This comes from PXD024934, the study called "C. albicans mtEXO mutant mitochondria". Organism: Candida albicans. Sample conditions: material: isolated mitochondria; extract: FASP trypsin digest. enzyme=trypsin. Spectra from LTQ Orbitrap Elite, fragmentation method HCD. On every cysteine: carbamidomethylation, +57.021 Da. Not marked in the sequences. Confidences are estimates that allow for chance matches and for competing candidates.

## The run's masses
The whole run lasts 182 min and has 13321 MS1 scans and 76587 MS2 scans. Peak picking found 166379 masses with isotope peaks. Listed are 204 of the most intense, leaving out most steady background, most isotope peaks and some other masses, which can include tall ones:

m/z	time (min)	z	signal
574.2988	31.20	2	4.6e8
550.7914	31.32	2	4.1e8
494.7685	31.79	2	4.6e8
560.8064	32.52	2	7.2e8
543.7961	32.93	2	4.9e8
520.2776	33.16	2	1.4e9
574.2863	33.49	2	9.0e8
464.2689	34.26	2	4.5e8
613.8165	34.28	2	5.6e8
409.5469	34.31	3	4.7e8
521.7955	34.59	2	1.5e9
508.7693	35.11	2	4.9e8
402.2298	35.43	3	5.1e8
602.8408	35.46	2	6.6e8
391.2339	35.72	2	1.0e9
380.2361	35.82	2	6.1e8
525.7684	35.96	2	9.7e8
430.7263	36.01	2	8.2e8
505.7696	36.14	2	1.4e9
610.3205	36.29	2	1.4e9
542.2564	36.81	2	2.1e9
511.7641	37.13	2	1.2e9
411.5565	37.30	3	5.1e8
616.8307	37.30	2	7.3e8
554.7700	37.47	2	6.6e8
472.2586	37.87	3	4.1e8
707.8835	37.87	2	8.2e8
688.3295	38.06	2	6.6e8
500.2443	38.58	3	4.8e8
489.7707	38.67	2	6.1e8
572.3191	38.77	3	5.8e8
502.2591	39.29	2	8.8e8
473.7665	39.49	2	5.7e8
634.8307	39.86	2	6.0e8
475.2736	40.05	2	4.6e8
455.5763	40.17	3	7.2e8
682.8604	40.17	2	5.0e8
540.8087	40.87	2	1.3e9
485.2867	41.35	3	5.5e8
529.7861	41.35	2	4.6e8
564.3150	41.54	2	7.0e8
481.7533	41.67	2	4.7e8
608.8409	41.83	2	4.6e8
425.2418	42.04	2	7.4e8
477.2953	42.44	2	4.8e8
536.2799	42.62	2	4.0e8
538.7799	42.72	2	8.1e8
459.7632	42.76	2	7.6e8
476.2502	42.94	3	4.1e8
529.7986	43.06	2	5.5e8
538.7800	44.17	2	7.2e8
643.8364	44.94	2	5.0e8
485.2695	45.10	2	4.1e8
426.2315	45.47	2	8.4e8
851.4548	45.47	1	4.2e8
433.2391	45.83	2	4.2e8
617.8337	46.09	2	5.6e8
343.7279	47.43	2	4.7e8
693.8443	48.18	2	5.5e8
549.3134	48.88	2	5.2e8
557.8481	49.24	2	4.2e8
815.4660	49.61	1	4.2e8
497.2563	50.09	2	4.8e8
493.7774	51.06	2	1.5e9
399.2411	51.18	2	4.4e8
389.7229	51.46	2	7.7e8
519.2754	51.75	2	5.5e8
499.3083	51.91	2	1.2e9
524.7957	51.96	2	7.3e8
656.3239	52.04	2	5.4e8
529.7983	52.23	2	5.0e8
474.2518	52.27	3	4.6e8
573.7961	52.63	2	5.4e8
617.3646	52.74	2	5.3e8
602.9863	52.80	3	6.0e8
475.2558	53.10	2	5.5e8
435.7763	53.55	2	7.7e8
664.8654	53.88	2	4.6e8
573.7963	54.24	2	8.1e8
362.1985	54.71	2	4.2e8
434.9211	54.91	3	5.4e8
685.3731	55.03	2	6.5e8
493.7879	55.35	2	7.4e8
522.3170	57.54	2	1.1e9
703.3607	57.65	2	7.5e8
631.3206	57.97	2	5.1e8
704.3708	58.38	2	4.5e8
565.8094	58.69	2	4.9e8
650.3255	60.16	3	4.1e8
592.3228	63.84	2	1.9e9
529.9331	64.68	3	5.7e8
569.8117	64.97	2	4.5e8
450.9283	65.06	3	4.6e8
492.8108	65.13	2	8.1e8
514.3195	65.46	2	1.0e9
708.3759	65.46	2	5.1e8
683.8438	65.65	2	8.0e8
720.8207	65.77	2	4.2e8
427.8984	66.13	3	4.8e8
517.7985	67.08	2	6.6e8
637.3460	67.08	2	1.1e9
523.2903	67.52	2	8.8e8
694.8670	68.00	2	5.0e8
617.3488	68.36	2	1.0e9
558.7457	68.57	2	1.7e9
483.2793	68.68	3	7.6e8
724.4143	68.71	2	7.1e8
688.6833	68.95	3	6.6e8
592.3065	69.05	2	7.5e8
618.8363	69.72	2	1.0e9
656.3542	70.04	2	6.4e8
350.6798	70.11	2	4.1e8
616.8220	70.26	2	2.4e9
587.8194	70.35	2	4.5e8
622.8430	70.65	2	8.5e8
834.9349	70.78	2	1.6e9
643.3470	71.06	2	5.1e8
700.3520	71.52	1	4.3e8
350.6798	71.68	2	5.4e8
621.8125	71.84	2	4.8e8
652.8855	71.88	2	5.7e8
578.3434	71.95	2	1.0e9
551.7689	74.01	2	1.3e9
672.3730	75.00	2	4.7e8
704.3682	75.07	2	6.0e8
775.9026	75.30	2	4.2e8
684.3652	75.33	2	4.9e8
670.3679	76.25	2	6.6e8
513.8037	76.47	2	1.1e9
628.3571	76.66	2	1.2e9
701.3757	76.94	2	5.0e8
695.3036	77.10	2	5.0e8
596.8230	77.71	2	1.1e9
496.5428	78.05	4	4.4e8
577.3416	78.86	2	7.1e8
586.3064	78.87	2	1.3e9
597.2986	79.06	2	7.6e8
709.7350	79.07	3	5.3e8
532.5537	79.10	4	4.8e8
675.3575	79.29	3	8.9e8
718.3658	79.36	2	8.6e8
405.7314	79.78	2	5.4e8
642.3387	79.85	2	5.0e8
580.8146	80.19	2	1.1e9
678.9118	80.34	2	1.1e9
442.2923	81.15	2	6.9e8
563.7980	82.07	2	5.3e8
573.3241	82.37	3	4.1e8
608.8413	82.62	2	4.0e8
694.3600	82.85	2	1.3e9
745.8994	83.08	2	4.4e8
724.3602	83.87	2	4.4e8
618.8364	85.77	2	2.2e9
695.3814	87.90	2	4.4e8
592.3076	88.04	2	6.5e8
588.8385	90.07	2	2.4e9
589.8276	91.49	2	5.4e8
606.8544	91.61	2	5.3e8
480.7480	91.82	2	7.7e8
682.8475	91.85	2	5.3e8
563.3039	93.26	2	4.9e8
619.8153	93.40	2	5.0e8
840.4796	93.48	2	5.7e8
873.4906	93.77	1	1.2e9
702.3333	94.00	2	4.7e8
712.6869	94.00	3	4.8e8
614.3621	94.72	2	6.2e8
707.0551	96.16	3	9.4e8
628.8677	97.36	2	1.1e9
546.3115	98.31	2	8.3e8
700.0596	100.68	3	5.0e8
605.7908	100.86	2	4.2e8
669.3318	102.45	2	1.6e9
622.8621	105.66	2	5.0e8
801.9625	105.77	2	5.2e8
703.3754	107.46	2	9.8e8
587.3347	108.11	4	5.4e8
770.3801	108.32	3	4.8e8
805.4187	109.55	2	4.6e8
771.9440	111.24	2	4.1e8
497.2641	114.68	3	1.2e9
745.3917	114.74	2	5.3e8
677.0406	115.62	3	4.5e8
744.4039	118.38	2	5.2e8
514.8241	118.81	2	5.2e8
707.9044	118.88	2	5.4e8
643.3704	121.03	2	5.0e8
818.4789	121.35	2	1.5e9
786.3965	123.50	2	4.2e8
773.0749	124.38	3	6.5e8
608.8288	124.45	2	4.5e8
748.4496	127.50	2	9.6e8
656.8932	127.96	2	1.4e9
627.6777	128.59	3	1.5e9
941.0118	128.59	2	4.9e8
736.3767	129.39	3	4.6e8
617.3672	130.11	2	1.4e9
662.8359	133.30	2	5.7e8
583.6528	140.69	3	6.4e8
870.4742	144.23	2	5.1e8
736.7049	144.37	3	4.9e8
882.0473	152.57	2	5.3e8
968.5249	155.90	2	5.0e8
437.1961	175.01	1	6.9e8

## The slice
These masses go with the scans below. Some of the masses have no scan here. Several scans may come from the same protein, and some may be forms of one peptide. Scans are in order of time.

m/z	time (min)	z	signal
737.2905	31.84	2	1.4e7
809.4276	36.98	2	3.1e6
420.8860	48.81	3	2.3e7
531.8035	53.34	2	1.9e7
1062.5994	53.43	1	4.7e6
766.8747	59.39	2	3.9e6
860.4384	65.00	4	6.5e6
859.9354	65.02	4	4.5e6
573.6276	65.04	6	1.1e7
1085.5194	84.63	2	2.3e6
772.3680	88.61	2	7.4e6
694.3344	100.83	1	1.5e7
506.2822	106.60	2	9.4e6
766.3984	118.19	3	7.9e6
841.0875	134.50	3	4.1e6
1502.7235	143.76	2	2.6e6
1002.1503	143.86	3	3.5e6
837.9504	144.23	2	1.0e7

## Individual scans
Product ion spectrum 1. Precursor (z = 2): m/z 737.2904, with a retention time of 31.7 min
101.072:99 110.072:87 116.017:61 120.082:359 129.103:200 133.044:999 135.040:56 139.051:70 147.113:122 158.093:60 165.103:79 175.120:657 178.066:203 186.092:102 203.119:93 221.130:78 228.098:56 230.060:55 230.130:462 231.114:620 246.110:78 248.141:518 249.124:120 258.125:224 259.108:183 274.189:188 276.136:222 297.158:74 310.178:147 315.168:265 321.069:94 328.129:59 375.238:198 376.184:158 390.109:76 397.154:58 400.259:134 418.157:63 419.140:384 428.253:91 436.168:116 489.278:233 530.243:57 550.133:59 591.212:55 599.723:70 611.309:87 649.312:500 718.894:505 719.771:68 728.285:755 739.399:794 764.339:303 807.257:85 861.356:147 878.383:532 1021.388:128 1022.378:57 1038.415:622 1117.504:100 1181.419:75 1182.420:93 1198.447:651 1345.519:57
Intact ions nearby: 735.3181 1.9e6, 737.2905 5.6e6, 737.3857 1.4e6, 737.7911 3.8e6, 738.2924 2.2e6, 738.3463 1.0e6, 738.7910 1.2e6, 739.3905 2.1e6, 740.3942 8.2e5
Call: QFCCNDCNTVR - confident, 99%
Fragment assignments:
mz,ion
175.12,y(1) +R
274.19,y(2) +V
375.24,y(3) +T
489.28,y(4) +N
649.31,y(5) +C
764.34,y(6) +D
878.38,y(7) +N
1038.42,y(8) +C
1198.45,y(9) +C
599.72,y(9)^2
1345.52,y(10) +F
276.14,b(2) +QF
436.17,b(3) +C
158.09,y(1)-17
861.36,y(7)-17
1021.39,y(8)-17
1181.42,y(9)-17
591.21,y(9)-17^2
258.13,b(2)-18
259.11,b(2)-17
418.16,b(3)-18
419.14,b(3)-17
807.26,b(6)-18
101.07,a(1)
248.14,a(2)
728.29,p-18^2
297.16,internal NTV-18
315.17,internal NTV
321.07,internal CC
390.11,internal CND
120.08,immonium F
133.04,immonium C(cam)
1182.42,y(9)-17 M+1

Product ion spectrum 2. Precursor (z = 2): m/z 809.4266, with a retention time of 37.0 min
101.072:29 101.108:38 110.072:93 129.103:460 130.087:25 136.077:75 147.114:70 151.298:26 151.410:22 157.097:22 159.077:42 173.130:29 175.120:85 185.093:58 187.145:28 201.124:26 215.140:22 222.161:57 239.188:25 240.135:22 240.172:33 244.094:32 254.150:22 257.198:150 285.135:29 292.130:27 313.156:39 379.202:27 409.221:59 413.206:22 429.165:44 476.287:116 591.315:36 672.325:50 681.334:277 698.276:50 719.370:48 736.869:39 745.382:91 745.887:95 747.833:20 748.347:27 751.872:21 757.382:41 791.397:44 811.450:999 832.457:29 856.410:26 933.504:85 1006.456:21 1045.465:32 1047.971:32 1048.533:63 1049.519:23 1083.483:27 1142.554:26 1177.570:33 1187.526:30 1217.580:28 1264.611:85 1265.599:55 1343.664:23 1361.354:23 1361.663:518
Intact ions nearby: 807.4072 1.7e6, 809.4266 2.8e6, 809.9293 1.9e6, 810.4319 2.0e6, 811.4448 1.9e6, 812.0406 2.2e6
Call: KKPSEDTLQDSITR - confident, 99%
Fragment assignments:
mz,ion
175.12,y(1) +R
476.29,y(4) +SIT
591.32,y(5) +D
719.37,y(6) +Q
832.46,y(7) +L
933.50,y(8) +T
1048.53,y(9) +D
1177.57,y(10) +E
1264.61,y(11) +S
1361.66,y(12) +P
681.33,y(12)^2
745.38,y(13)^2 +K
257.20,b(2) +KK
672.33,y(12)-18^2
736.87,y(13)-17^2
239.19,b(2)-18
240.17,b(2)-17
101.11,a(1)
429.17,internal PSED
101.07,immonium Q
745.89,y(13)^2 M+1

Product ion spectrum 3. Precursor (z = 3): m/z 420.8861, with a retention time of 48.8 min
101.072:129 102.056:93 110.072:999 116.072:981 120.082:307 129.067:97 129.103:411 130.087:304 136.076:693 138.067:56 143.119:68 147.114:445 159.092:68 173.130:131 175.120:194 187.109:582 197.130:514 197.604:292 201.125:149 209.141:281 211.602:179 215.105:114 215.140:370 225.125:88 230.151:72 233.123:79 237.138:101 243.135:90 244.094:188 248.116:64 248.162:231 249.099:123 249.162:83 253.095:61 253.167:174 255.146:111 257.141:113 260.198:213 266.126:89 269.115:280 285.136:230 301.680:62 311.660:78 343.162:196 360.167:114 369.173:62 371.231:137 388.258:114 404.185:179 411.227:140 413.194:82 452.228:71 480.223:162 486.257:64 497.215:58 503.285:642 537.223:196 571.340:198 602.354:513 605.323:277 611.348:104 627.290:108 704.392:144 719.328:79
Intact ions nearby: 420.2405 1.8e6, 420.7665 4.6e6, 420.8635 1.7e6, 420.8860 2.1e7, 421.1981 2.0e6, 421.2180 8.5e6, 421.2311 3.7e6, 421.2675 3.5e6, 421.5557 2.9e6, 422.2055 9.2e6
Call: HFHDLSLYTK - confident, 99%
Fragment assignments:
mz,ion
147.11,y(1) +K
248.16,y(2) +T
411.23,y(3) +Y
611.35,y(5) +SL
285.14,b(2) +HF
211.60,b(3)^2 +H
537.22,b(4) +D
269.12,b(4)^2
369.17,b(6)^2 +LS
129.10,y(1)-18
130.09,y(1)-17
230.15,y(2)-18
116.07,y(2)-17^2
197.60,y(3)-17^2
404.19,b(3)-18
719.33,b(6)-18
360.17,b(6)-18^2
257.14,a(2)
173.13,internal LS-28
201.13,internal LS
253.10,internal HD
110.07,immonium H
120.08,immonium F
136.08,immonium Y

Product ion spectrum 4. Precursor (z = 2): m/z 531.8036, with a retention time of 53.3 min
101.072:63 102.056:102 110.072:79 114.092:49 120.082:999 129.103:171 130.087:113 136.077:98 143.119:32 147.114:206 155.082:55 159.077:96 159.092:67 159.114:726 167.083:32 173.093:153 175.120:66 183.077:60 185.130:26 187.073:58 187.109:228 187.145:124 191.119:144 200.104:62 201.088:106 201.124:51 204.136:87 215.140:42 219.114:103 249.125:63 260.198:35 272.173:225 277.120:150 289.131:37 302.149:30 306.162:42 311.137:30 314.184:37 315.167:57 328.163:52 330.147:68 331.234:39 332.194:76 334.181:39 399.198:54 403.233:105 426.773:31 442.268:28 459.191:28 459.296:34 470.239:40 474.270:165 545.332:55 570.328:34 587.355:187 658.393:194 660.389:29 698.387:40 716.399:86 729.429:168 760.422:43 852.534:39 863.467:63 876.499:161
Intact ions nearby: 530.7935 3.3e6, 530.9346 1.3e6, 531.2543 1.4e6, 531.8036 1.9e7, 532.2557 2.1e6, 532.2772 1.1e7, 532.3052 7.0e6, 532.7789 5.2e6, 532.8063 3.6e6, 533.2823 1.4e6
Call: SVFAAQQAIK - confident, 99%
Fragment assignments:
mz,ion
147.11,y(1) +K
260.20,y(2) +I
331.23,y(3) +A
459.30,y(4) +Q
587.36,y(5) +Q
658.39,y(6) +A
729.43,y(7) +A
876.50,y(8) +F
187.11,b(2) +SV
334.18,b(3) +F
129.10,y(1)-18
130.09,y(1)-17
442.27,y(4)-17
570.33,y(5)-17
159.11,a(2)
185.13,internal AI
191.12,internal FA-28
200.10,internal AQ
219.11,internal FA
328.16,internal AQQ
399.20,internal AAQQ
101.07,immonium Q
120.08,immonium F

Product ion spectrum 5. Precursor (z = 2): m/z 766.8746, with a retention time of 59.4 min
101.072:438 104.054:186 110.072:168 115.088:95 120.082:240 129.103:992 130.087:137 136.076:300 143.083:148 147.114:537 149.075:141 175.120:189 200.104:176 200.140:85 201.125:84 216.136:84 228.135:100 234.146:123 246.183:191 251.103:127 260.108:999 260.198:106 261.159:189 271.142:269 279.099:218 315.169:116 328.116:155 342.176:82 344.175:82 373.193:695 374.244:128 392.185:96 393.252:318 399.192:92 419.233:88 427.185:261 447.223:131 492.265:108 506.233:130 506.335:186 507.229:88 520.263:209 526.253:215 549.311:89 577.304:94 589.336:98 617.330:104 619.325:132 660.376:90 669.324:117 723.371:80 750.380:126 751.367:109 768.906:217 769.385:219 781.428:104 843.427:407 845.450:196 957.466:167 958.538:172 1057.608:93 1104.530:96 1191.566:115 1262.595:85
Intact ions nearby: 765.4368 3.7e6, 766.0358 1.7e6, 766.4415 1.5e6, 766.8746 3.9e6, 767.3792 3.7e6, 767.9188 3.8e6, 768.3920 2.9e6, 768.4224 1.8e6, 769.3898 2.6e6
Call: AAQASFNPEGIDANK - confident, 99%
Fragment assignments:
mz,ion
147.11,y(1) +K
261.16,y(2) +N
447.22,y(4) +DA
617.33,y(6) +GI
843.43,y(8) +PE
957.47,y(9) +N
1104.53,y(10) +F
1191.57,y(11) +S
1262.60,y(12) +A
143.08,b(2) +AA
271.14,b(3) +Q
342.18,b(4) +A
129.10,y(1)-18
130.09,y(1)-17
315.17,y(3)-17
115.09,a(2)
101.07,immonium Q
120.08,immonium F

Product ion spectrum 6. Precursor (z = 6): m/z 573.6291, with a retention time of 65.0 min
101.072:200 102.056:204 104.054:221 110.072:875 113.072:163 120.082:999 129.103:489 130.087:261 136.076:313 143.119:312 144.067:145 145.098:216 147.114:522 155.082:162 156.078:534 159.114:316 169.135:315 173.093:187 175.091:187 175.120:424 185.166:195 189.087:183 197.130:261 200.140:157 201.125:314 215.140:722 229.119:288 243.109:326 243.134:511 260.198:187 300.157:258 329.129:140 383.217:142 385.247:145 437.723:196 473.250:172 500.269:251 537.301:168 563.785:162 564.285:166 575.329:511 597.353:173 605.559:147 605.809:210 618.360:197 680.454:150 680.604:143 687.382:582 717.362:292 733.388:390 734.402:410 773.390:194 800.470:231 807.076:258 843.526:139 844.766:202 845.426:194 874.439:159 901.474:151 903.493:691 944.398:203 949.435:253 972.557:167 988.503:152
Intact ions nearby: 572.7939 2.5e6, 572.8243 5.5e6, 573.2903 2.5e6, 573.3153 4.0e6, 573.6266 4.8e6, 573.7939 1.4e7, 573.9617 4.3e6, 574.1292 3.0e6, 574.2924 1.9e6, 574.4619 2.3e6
Call: IDTNQFSVITHDRPLVGGKDEDHQHTLHAR - probable, 90%
Fragment assignments:
mz,ion
175.12,y(1) +R
383.22,y(3) +HA
597.35,y(5) +TL
734.40,y(6) +H
500.27,y(8)^2 +HQ
773.39,y(20)^3
807.08,y(21)^3 +T
844.77,y(22)^3 +I
229.12,b(2) +ID
201.13,a(2)
101.07,immonium Q
102.06,immonium E
110.07,immonium H
120.08,immonium F

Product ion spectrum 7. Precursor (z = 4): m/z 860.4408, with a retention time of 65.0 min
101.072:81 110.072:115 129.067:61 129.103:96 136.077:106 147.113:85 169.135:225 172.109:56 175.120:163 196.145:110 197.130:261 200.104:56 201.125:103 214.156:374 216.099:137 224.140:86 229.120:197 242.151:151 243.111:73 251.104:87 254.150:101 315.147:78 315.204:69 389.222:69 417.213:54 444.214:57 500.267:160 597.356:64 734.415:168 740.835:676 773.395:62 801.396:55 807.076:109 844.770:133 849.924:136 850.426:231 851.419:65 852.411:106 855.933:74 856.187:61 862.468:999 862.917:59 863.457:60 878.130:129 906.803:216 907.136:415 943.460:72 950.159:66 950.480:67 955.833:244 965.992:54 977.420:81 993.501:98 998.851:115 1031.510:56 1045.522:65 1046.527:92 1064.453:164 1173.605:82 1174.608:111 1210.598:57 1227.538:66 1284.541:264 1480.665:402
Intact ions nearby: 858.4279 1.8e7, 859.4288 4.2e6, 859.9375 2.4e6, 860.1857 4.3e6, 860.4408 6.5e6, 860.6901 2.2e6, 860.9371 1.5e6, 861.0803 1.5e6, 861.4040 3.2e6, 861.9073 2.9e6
Call: IDTNQFSVITHDRPLVGGKDEDHQHTLHAR selected as M+2 - probable, 90%
Fragment assignments:
mz,ion
175.12,y(1) +R
597.36,y(5)
734.42,y(6) +H
862.47,y(7) +Q
500.27,y(8)^2 +H
850.43,y(15)^2
773.40,y(20)^3
807.08,y(21)^3 +T
844.77,y(22)^3 +I
906.80,y(24)^3 +SV
955.83,y(25)^3 +F
229.12,b(2) +ID
444.21,b(4) +TN
1210.60,b(22)-18^2
201.13,a(2)
101.07,immonium Q
110.07,immonium H
907.14,y(24)^3 M+1

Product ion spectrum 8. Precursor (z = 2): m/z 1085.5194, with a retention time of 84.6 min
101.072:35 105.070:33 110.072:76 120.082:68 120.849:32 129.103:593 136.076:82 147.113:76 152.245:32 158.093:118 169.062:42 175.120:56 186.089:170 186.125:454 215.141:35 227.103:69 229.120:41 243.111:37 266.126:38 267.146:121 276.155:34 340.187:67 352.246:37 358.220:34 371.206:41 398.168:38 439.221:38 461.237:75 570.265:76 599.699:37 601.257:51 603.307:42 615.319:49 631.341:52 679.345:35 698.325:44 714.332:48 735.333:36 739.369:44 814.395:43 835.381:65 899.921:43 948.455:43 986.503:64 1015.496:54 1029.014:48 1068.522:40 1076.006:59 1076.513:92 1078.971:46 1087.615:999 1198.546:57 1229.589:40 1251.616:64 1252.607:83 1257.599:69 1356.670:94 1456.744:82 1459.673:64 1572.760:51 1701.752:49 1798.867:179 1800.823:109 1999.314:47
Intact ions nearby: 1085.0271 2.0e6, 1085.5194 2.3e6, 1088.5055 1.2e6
Call: GPDWSGNVVQNSTILCHER selected as M+1 - likely, 65%
Fragment assignments:
mz,ion
175.12,y(1) +R
601.26,y(4) +CHE
714.33,y(5) +L
1015.50,y(8) +STI
1257.60,y(10) +QN
1356.67,y(11) +V
158.09,y(1)-17
1076.01,p-18^2
1076.51,p-17^2
101.07,immonium Q
110.07,immonium H

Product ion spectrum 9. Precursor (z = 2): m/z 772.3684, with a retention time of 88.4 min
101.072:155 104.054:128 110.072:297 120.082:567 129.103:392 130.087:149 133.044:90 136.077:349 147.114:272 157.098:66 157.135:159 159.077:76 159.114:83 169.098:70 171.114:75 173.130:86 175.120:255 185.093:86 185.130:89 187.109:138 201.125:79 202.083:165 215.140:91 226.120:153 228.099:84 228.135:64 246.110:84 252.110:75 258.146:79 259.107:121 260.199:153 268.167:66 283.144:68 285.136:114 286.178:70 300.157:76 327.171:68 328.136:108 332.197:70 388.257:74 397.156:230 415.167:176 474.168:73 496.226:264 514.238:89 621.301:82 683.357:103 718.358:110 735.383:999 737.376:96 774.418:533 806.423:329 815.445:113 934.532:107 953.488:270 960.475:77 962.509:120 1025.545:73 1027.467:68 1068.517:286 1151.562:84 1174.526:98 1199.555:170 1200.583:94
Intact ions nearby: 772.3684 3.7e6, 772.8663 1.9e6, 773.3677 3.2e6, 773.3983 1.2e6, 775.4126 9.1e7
Call: VSGTMDFAPGASFTR - confident, 99%
Fragment assignments:
mz,ion
175.12,y(1) +R
735.38,y(7)
806.42,y(8) +A
953.49,y(9) +F
1068.52,y(10) +D
1199.56,y(11) +M
187.11,b(2) +VS
621.30,y(6)-17
718.36,y(7)-17
169.10,b(2)-18
226.12,b(3)-18
327.17,b(4)-18
159.11,a(2)
228.10,internal SGT-18
246.11,internal SGT
104.05,immonium M
120.08,immonium F

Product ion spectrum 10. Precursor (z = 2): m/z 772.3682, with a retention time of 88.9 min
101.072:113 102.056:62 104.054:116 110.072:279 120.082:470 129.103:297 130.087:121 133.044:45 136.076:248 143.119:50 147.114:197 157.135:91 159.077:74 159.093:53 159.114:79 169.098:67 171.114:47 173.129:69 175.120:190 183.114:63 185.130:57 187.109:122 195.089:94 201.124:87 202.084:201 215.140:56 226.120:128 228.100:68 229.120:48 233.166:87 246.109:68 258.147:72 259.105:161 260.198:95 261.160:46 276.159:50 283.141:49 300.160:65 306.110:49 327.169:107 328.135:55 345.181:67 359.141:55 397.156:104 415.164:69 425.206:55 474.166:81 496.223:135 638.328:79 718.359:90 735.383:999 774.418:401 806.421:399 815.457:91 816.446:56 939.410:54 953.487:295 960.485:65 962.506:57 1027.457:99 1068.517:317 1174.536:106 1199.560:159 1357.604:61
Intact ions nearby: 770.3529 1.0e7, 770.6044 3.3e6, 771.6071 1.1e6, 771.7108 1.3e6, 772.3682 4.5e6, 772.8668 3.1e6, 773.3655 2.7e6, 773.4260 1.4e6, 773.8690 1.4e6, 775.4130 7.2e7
Same precursor as scan 9. Recurring here: that scan's b(2), y(1), y(7), y(8), y(9), y(10) and y(11).
Call: VSGTMDFAPGASFTR - confident, 99%
Fragment assignments:
mz,ion
175.12,y(1) +R
638.33,y(6)
735.38,y(7) +P
806.42,y(8) +A
953.49,y(9) +F
1068.52,y(10) +D
1199.56,y(11) +M
187.11,b(2) +VS
345.18,b(4) +GT
718.36,y(7)-17
169.10,b(2)-18
226.12,b(3)-18
327.17,b(4)-18
159.11,a(2)
159.08,internal GT
228.10,internal SGT-18
246.11,internal SGT
104.05,immonium M
120.08,immonium F

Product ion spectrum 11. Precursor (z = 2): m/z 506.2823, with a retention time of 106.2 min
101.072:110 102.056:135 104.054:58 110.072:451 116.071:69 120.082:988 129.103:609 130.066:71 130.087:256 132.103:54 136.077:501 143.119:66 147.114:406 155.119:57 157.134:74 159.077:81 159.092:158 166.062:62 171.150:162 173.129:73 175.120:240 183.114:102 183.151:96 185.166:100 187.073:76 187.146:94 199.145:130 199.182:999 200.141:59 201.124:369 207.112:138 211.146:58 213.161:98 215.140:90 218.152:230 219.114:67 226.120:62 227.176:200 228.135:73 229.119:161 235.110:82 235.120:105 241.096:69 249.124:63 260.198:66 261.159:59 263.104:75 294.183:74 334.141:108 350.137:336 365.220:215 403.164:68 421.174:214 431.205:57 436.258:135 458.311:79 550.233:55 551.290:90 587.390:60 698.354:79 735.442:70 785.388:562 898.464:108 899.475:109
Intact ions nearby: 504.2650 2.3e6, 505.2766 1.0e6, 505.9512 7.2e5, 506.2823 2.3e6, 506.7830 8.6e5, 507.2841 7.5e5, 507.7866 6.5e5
Call: LLSFDAFAK - confident, 99%
Fragment assignments:
mz,ion
147.11,y(1) +K
218.15,y(2) +A
365.22,y(3) +F
436.26,y(4) +A
551.29,y(5) +D
698.35,y(6) +F
785.39,y(7) +S
898.46,y(8) +L
227.18,b(2) +LL
129.10,y(1)-18
130.09,y(1)-17
200.14,y(2)-18
201.12,y(2)-17
199.18,a(2)
159.08,internal DA-28
187.07,internal DA
207.11,internal SF-28
219.11,internal AF
235.11,internal SF
263.10,internal FD
334.14,internal FDA
350.14,internal SFD
421.17,internal SFDA
120.08,immonium F
899.48,y(8) M+1

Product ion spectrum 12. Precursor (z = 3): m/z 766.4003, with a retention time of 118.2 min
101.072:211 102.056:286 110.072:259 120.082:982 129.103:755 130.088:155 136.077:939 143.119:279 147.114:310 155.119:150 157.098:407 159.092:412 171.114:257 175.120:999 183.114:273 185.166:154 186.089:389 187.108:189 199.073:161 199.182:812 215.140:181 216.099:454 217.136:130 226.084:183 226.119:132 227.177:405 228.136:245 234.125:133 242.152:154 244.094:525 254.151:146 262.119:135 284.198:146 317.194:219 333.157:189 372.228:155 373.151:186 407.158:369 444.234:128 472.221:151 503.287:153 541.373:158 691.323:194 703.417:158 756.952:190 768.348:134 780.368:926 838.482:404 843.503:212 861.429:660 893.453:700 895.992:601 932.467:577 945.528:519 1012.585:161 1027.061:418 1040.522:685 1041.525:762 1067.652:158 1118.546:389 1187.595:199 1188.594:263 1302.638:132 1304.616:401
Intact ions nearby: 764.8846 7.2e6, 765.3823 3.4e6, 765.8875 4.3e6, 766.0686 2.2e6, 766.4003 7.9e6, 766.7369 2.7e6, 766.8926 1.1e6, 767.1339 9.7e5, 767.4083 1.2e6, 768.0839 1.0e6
Call: NEYVDYTTIITRPELVVDR selected as M+1 - probable, 90%
Fragment assignments:
mz,ion
175.12,y(1) +R
756.95,y(13)^2
838.48,y(14)^2 +Y
895.99,y(15)^2 +D
945.53,y(16)^2 +V
1027.06,y(17)^2 +Y
244.09,b(2) +NE
407.16,b(3) +Y
226.08,b(2)-18
216.10,a(2)
102.06,immonium E
136.08,immonium Y

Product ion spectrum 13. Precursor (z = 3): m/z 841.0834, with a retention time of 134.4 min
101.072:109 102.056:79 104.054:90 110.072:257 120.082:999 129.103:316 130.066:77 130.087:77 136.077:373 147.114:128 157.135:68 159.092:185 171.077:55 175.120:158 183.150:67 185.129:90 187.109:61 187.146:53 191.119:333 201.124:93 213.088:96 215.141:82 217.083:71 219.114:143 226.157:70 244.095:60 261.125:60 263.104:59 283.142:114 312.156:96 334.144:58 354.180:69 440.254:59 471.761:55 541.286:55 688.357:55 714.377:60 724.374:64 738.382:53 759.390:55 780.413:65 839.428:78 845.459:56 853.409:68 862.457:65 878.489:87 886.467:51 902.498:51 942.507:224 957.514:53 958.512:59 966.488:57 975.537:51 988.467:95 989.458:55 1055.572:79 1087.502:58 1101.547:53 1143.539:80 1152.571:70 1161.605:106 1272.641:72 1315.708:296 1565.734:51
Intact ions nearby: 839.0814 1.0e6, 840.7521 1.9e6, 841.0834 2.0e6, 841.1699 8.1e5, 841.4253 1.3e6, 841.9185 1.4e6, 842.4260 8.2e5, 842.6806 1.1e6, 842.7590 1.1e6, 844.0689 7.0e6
Call: AFDTSDEPDVKPYLPEEILWR selected as M+1 - probable, 85%
Fragment assignments:
mz,ion
175.12,y(1) +R
845.46,y(6)
942.51,y(7) +P
471.76,y(7)^2
1055.57,y(8) +L
1315.71,y(10) +PY
219.11,b(2) +AF
334.14,b(3) +D
191.12,a(2)
213.09,internal PD
217.08,internal DT
226.16,internal KP
261.13,internal PY
263.10,internal FD
312.16,internal PDV
440.25,internal PDVK
102.06,immonium E
120.08,immonium F
136.08,immonium Y
159.09,immonium W

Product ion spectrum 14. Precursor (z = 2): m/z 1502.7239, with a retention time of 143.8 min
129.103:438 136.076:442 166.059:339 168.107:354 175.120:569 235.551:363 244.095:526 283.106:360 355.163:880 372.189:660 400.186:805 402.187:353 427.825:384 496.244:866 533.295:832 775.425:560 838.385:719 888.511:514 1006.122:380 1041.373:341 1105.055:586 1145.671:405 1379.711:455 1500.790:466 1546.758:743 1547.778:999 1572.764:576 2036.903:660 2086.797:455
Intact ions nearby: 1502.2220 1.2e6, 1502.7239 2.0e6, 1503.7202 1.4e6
Call: QGDVIVNEIEDDEPAFNNDIELSDLAK selected as M+2 - unlikely, 25%; alternatively QGDVIVNEIEDDEPAFNN(deam)DIELSDLAK selected as M+1 - unlikely, 20%; alternatively QGDVIVNEIEDDEPAFN(deam)NDIELSDLAK selected as M+1 - unlikely, 15%
Fragment assignments (top candidate):
mz,ion
533.30,y(5)
775.43,y(7) +EL
888.51,y(8) +I
400.19,b(4)
129.10,y(1)-18
283.11,b(3)-18
496.24,b(5)-17
372.19,a(4)

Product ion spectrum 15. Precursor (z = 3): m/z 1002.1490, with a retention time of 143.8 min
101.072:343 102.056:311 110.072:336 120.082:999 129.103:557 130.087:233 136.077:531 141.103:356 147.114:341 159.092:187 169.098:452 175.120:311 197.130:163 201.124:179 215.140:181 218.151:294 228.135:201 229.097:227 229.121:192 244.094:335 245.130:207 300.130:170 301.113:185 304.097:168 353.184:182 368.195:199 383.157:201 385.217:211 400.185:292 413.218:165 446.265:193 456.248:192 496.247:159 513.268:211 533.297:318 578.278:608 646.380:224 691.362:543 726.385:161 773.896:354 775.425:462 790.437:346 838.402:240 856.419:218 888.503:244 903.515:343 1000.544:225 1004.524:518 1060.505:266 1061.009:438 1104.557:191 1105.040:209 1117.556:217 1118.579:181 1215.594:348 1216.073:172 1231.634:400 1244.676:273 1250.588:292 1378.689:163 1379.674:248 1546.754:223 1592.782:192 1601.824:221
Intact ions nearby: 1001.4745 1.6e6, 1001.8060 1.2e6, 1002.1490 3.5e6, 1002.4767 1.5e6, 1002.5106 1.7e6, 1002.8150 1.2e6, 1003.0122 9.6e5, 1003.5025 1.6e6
Call: QGDVIVNEIEDDEPAFNNDIELSDLAK selected as M+2 - probable, 95%
Fragment assignments:
mz,ion
147.11,y(1) +K
218.15,y(2) +A
446.27,y(4) +DL
533.30,y(5) +S
646.38,y(6) +L
775.43,y(7) +E
888.50,y(8) +I
1231.63,y(11) +NND
1378.69,y(12) +F
1546.75,y(14) +PA
773.90,y(14)^2
838.40,y(15)^2 +E
301.11,b(3) +QGD
400.19,b(4) +V
513.27,b(5) +I
726.39,b(7) +VN
129.10,y(1)-18
130.09,y(1)-17
201.12,y(2)-17
383.16,b(4)-17
496.25,b(5)-17
101.07,a(1)
456.25,internal IVNE
102.06,immonium E
120.08,immonium F

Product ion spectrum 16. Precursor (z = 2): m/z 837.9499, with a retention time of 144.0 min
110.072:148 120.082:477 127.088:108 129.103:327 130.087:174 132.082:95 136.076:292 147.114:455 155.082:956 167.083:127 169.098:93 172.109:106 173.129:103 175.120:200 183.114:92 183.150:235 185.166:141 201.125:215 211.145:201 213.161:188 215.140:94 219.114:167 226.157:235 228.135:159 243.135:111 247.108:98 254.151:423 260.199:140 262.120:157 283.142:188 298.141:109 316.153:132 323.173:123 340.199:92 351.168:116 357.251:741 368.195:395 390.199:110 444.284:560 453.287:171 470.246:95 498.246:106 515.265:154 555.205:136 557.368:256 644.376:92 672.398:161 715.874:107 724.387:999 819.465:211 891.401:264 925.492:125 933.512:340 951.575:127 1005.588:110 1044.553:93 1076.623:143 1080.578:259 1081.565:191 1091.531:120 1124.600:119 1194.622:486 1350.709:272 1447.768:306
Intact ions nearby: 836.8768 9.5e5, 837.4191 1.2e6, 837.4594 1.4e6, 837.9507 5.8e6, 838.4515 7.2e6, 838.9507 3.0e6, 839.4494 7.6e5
Call: GGIPGVNFNFDISPLK - confident, 99%
Fragment assignments:
mz,ion
147.11,y(1) +K
260.20,y(2) +L
357.25,y(3) +P
444.28,y(4) +S
557.37,y(5) +I
672.40,y(6) +D
819.47,y(7) +F
933.51,y(8) +N
1080.58,y(9) +F
1194.62,y(10) +N
1350.71,y(12) +GV
1447.77,y(13) +P
724.39,y(13)^2
228.14,b(3) +GGI
129.10,y(1)-18
130.09,y(1)-17
715.87,y(13)-17^2
127.09,internal PG-28
155.08,internal PG
173.13,internal IS-28
183.11,internal IS-18
183.15,internal IP-28
201.13,internal IS
211.15,internal IP
254.15,internal PGV
262.12,internal NF
298.14,internal DIS-18
316.15,internal DIS
368.20,internal PGVN
515.27,internal PGVNF
120.08,immonium F

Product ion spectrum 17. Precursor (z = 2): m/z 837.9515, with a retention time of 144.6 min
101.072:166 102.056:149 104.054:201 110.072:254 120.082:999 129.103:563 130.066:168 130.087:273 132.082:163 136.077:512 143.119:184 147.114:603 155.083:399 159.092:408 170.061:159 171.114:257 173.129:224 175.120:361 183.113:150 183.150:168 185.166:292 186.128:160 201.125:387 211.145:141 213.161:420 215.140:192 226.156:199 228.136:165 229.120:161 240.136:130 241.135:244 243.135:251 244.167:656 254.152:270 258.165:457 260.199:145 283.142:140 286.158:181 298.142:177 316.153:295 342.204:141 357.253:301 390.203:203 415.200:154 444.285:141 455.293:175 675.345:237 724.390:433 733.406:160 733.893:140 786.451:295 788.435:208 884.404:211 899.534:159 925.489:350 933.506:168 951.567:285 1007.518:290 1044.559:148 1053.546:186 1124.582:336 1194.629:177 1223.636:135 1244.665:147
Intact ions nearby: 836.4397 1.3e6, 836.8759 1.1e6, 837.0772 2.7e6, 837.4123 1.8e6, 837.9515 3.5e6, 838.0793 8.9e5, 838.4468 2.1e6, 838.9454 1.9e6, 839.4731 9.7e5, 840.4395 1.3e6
Same precursor as scan 16. The peaks in common include that scan's b(3), y(1), y(2), y(3), y(4), y(8), y(10) and y(13)^2.
Call: GGIPGVNFNFDISPLK - probable, 90%
Fragment assignments:
mz,ion
147.11,y(1) +K
260.20,y(2) +L
357.25,y(3) +P
444.29,y(4) +S
933.51,y(8)
1194.63,y(10) +NF
724.39,y(13)^2 +PGV
228.14,b(3) +GGI
129.10,y(1)-18
130.09,y(1)-17
254.15,internal PGV
298.14,internal DIS-18
316.15,internal DIS
120.08,immonium F

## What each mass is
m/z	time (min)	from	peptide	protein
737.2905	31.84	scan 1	QFCCNDCNTVR	ERV46
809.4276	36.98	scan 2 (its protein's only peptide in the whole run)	KKPSEDTLQDSITR	SIN4 (rests on one peptide)
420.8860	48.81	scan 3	HFHDLSLYTK	ERV46
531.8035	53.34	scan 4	SVFAAQQAIK	ERV46
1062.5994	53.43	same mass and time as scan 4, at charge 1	SVFAAQQAIK	ERV46
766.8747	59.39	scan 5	AAQASFNPEGIDANK	ASN1
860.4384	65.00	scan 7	IDTNQFSVITHDRPLVGGKDEDHQHTLHAR selected as M+2	ERV46
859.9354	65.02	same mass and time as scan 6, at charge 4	IDTNQFSVITHDRPLVGGKDEDHQHTLHAR	ERV46
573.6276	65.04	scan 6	IDTNQFSVITHDRPLVGGKDEDHQHTLHAR	ERV46
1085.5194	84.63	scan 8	GPDWSGNVVQNSTILCHER selected as M+1 (uncertain)	ASN1, if the peptide is right
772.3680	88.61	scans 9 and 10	VSGTMDFAPGASFTR	ERV46
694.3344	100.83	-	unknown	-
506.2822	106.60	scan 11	LLSFDAFAK	ERV46
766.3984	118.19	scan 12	NEYVDYTTIITRPELVVDR selected as M+1	ERV46
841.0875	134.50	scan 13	AFDTSDEPDVKPYLPEEILWR selected as M+1	ASN1
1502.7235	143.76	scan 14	QGDVIVNEIEDDEPAFNNDIELSDLAK selected as M+2 (only a guess)	ERV46, if the peptide is right
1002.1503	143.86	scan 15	QGDVIVNEIEDDEPAFNNDIELSDLAK selected as M+2	ERV46
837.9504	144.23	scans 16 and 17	GGIPGVNFNFDISPLK	ERV46

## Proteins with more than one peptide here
- Scans 1, 3, 4, 6, 7, 9, 10, 11, 12, 15, 16 and 17: 9 peptides of Endoplasmic reticulum-Golgi intermediate compartment protein (ERV46, Q59X92). These scans cover residues 7-15, 44-62, 114-140, 165-175, 224-238, 242-251, 320-365 and 400-409 of its 414 residues. Scan 14 may belong here too.
- Scans 5 and 13: 2 peptides of asparagine synthase (glutamine-hydrolyzing) (ASN1, A0A1D8PIB2). These scans cover residues 254-268 and 456-476 of its 573 residues. Scan 8 may belong here too.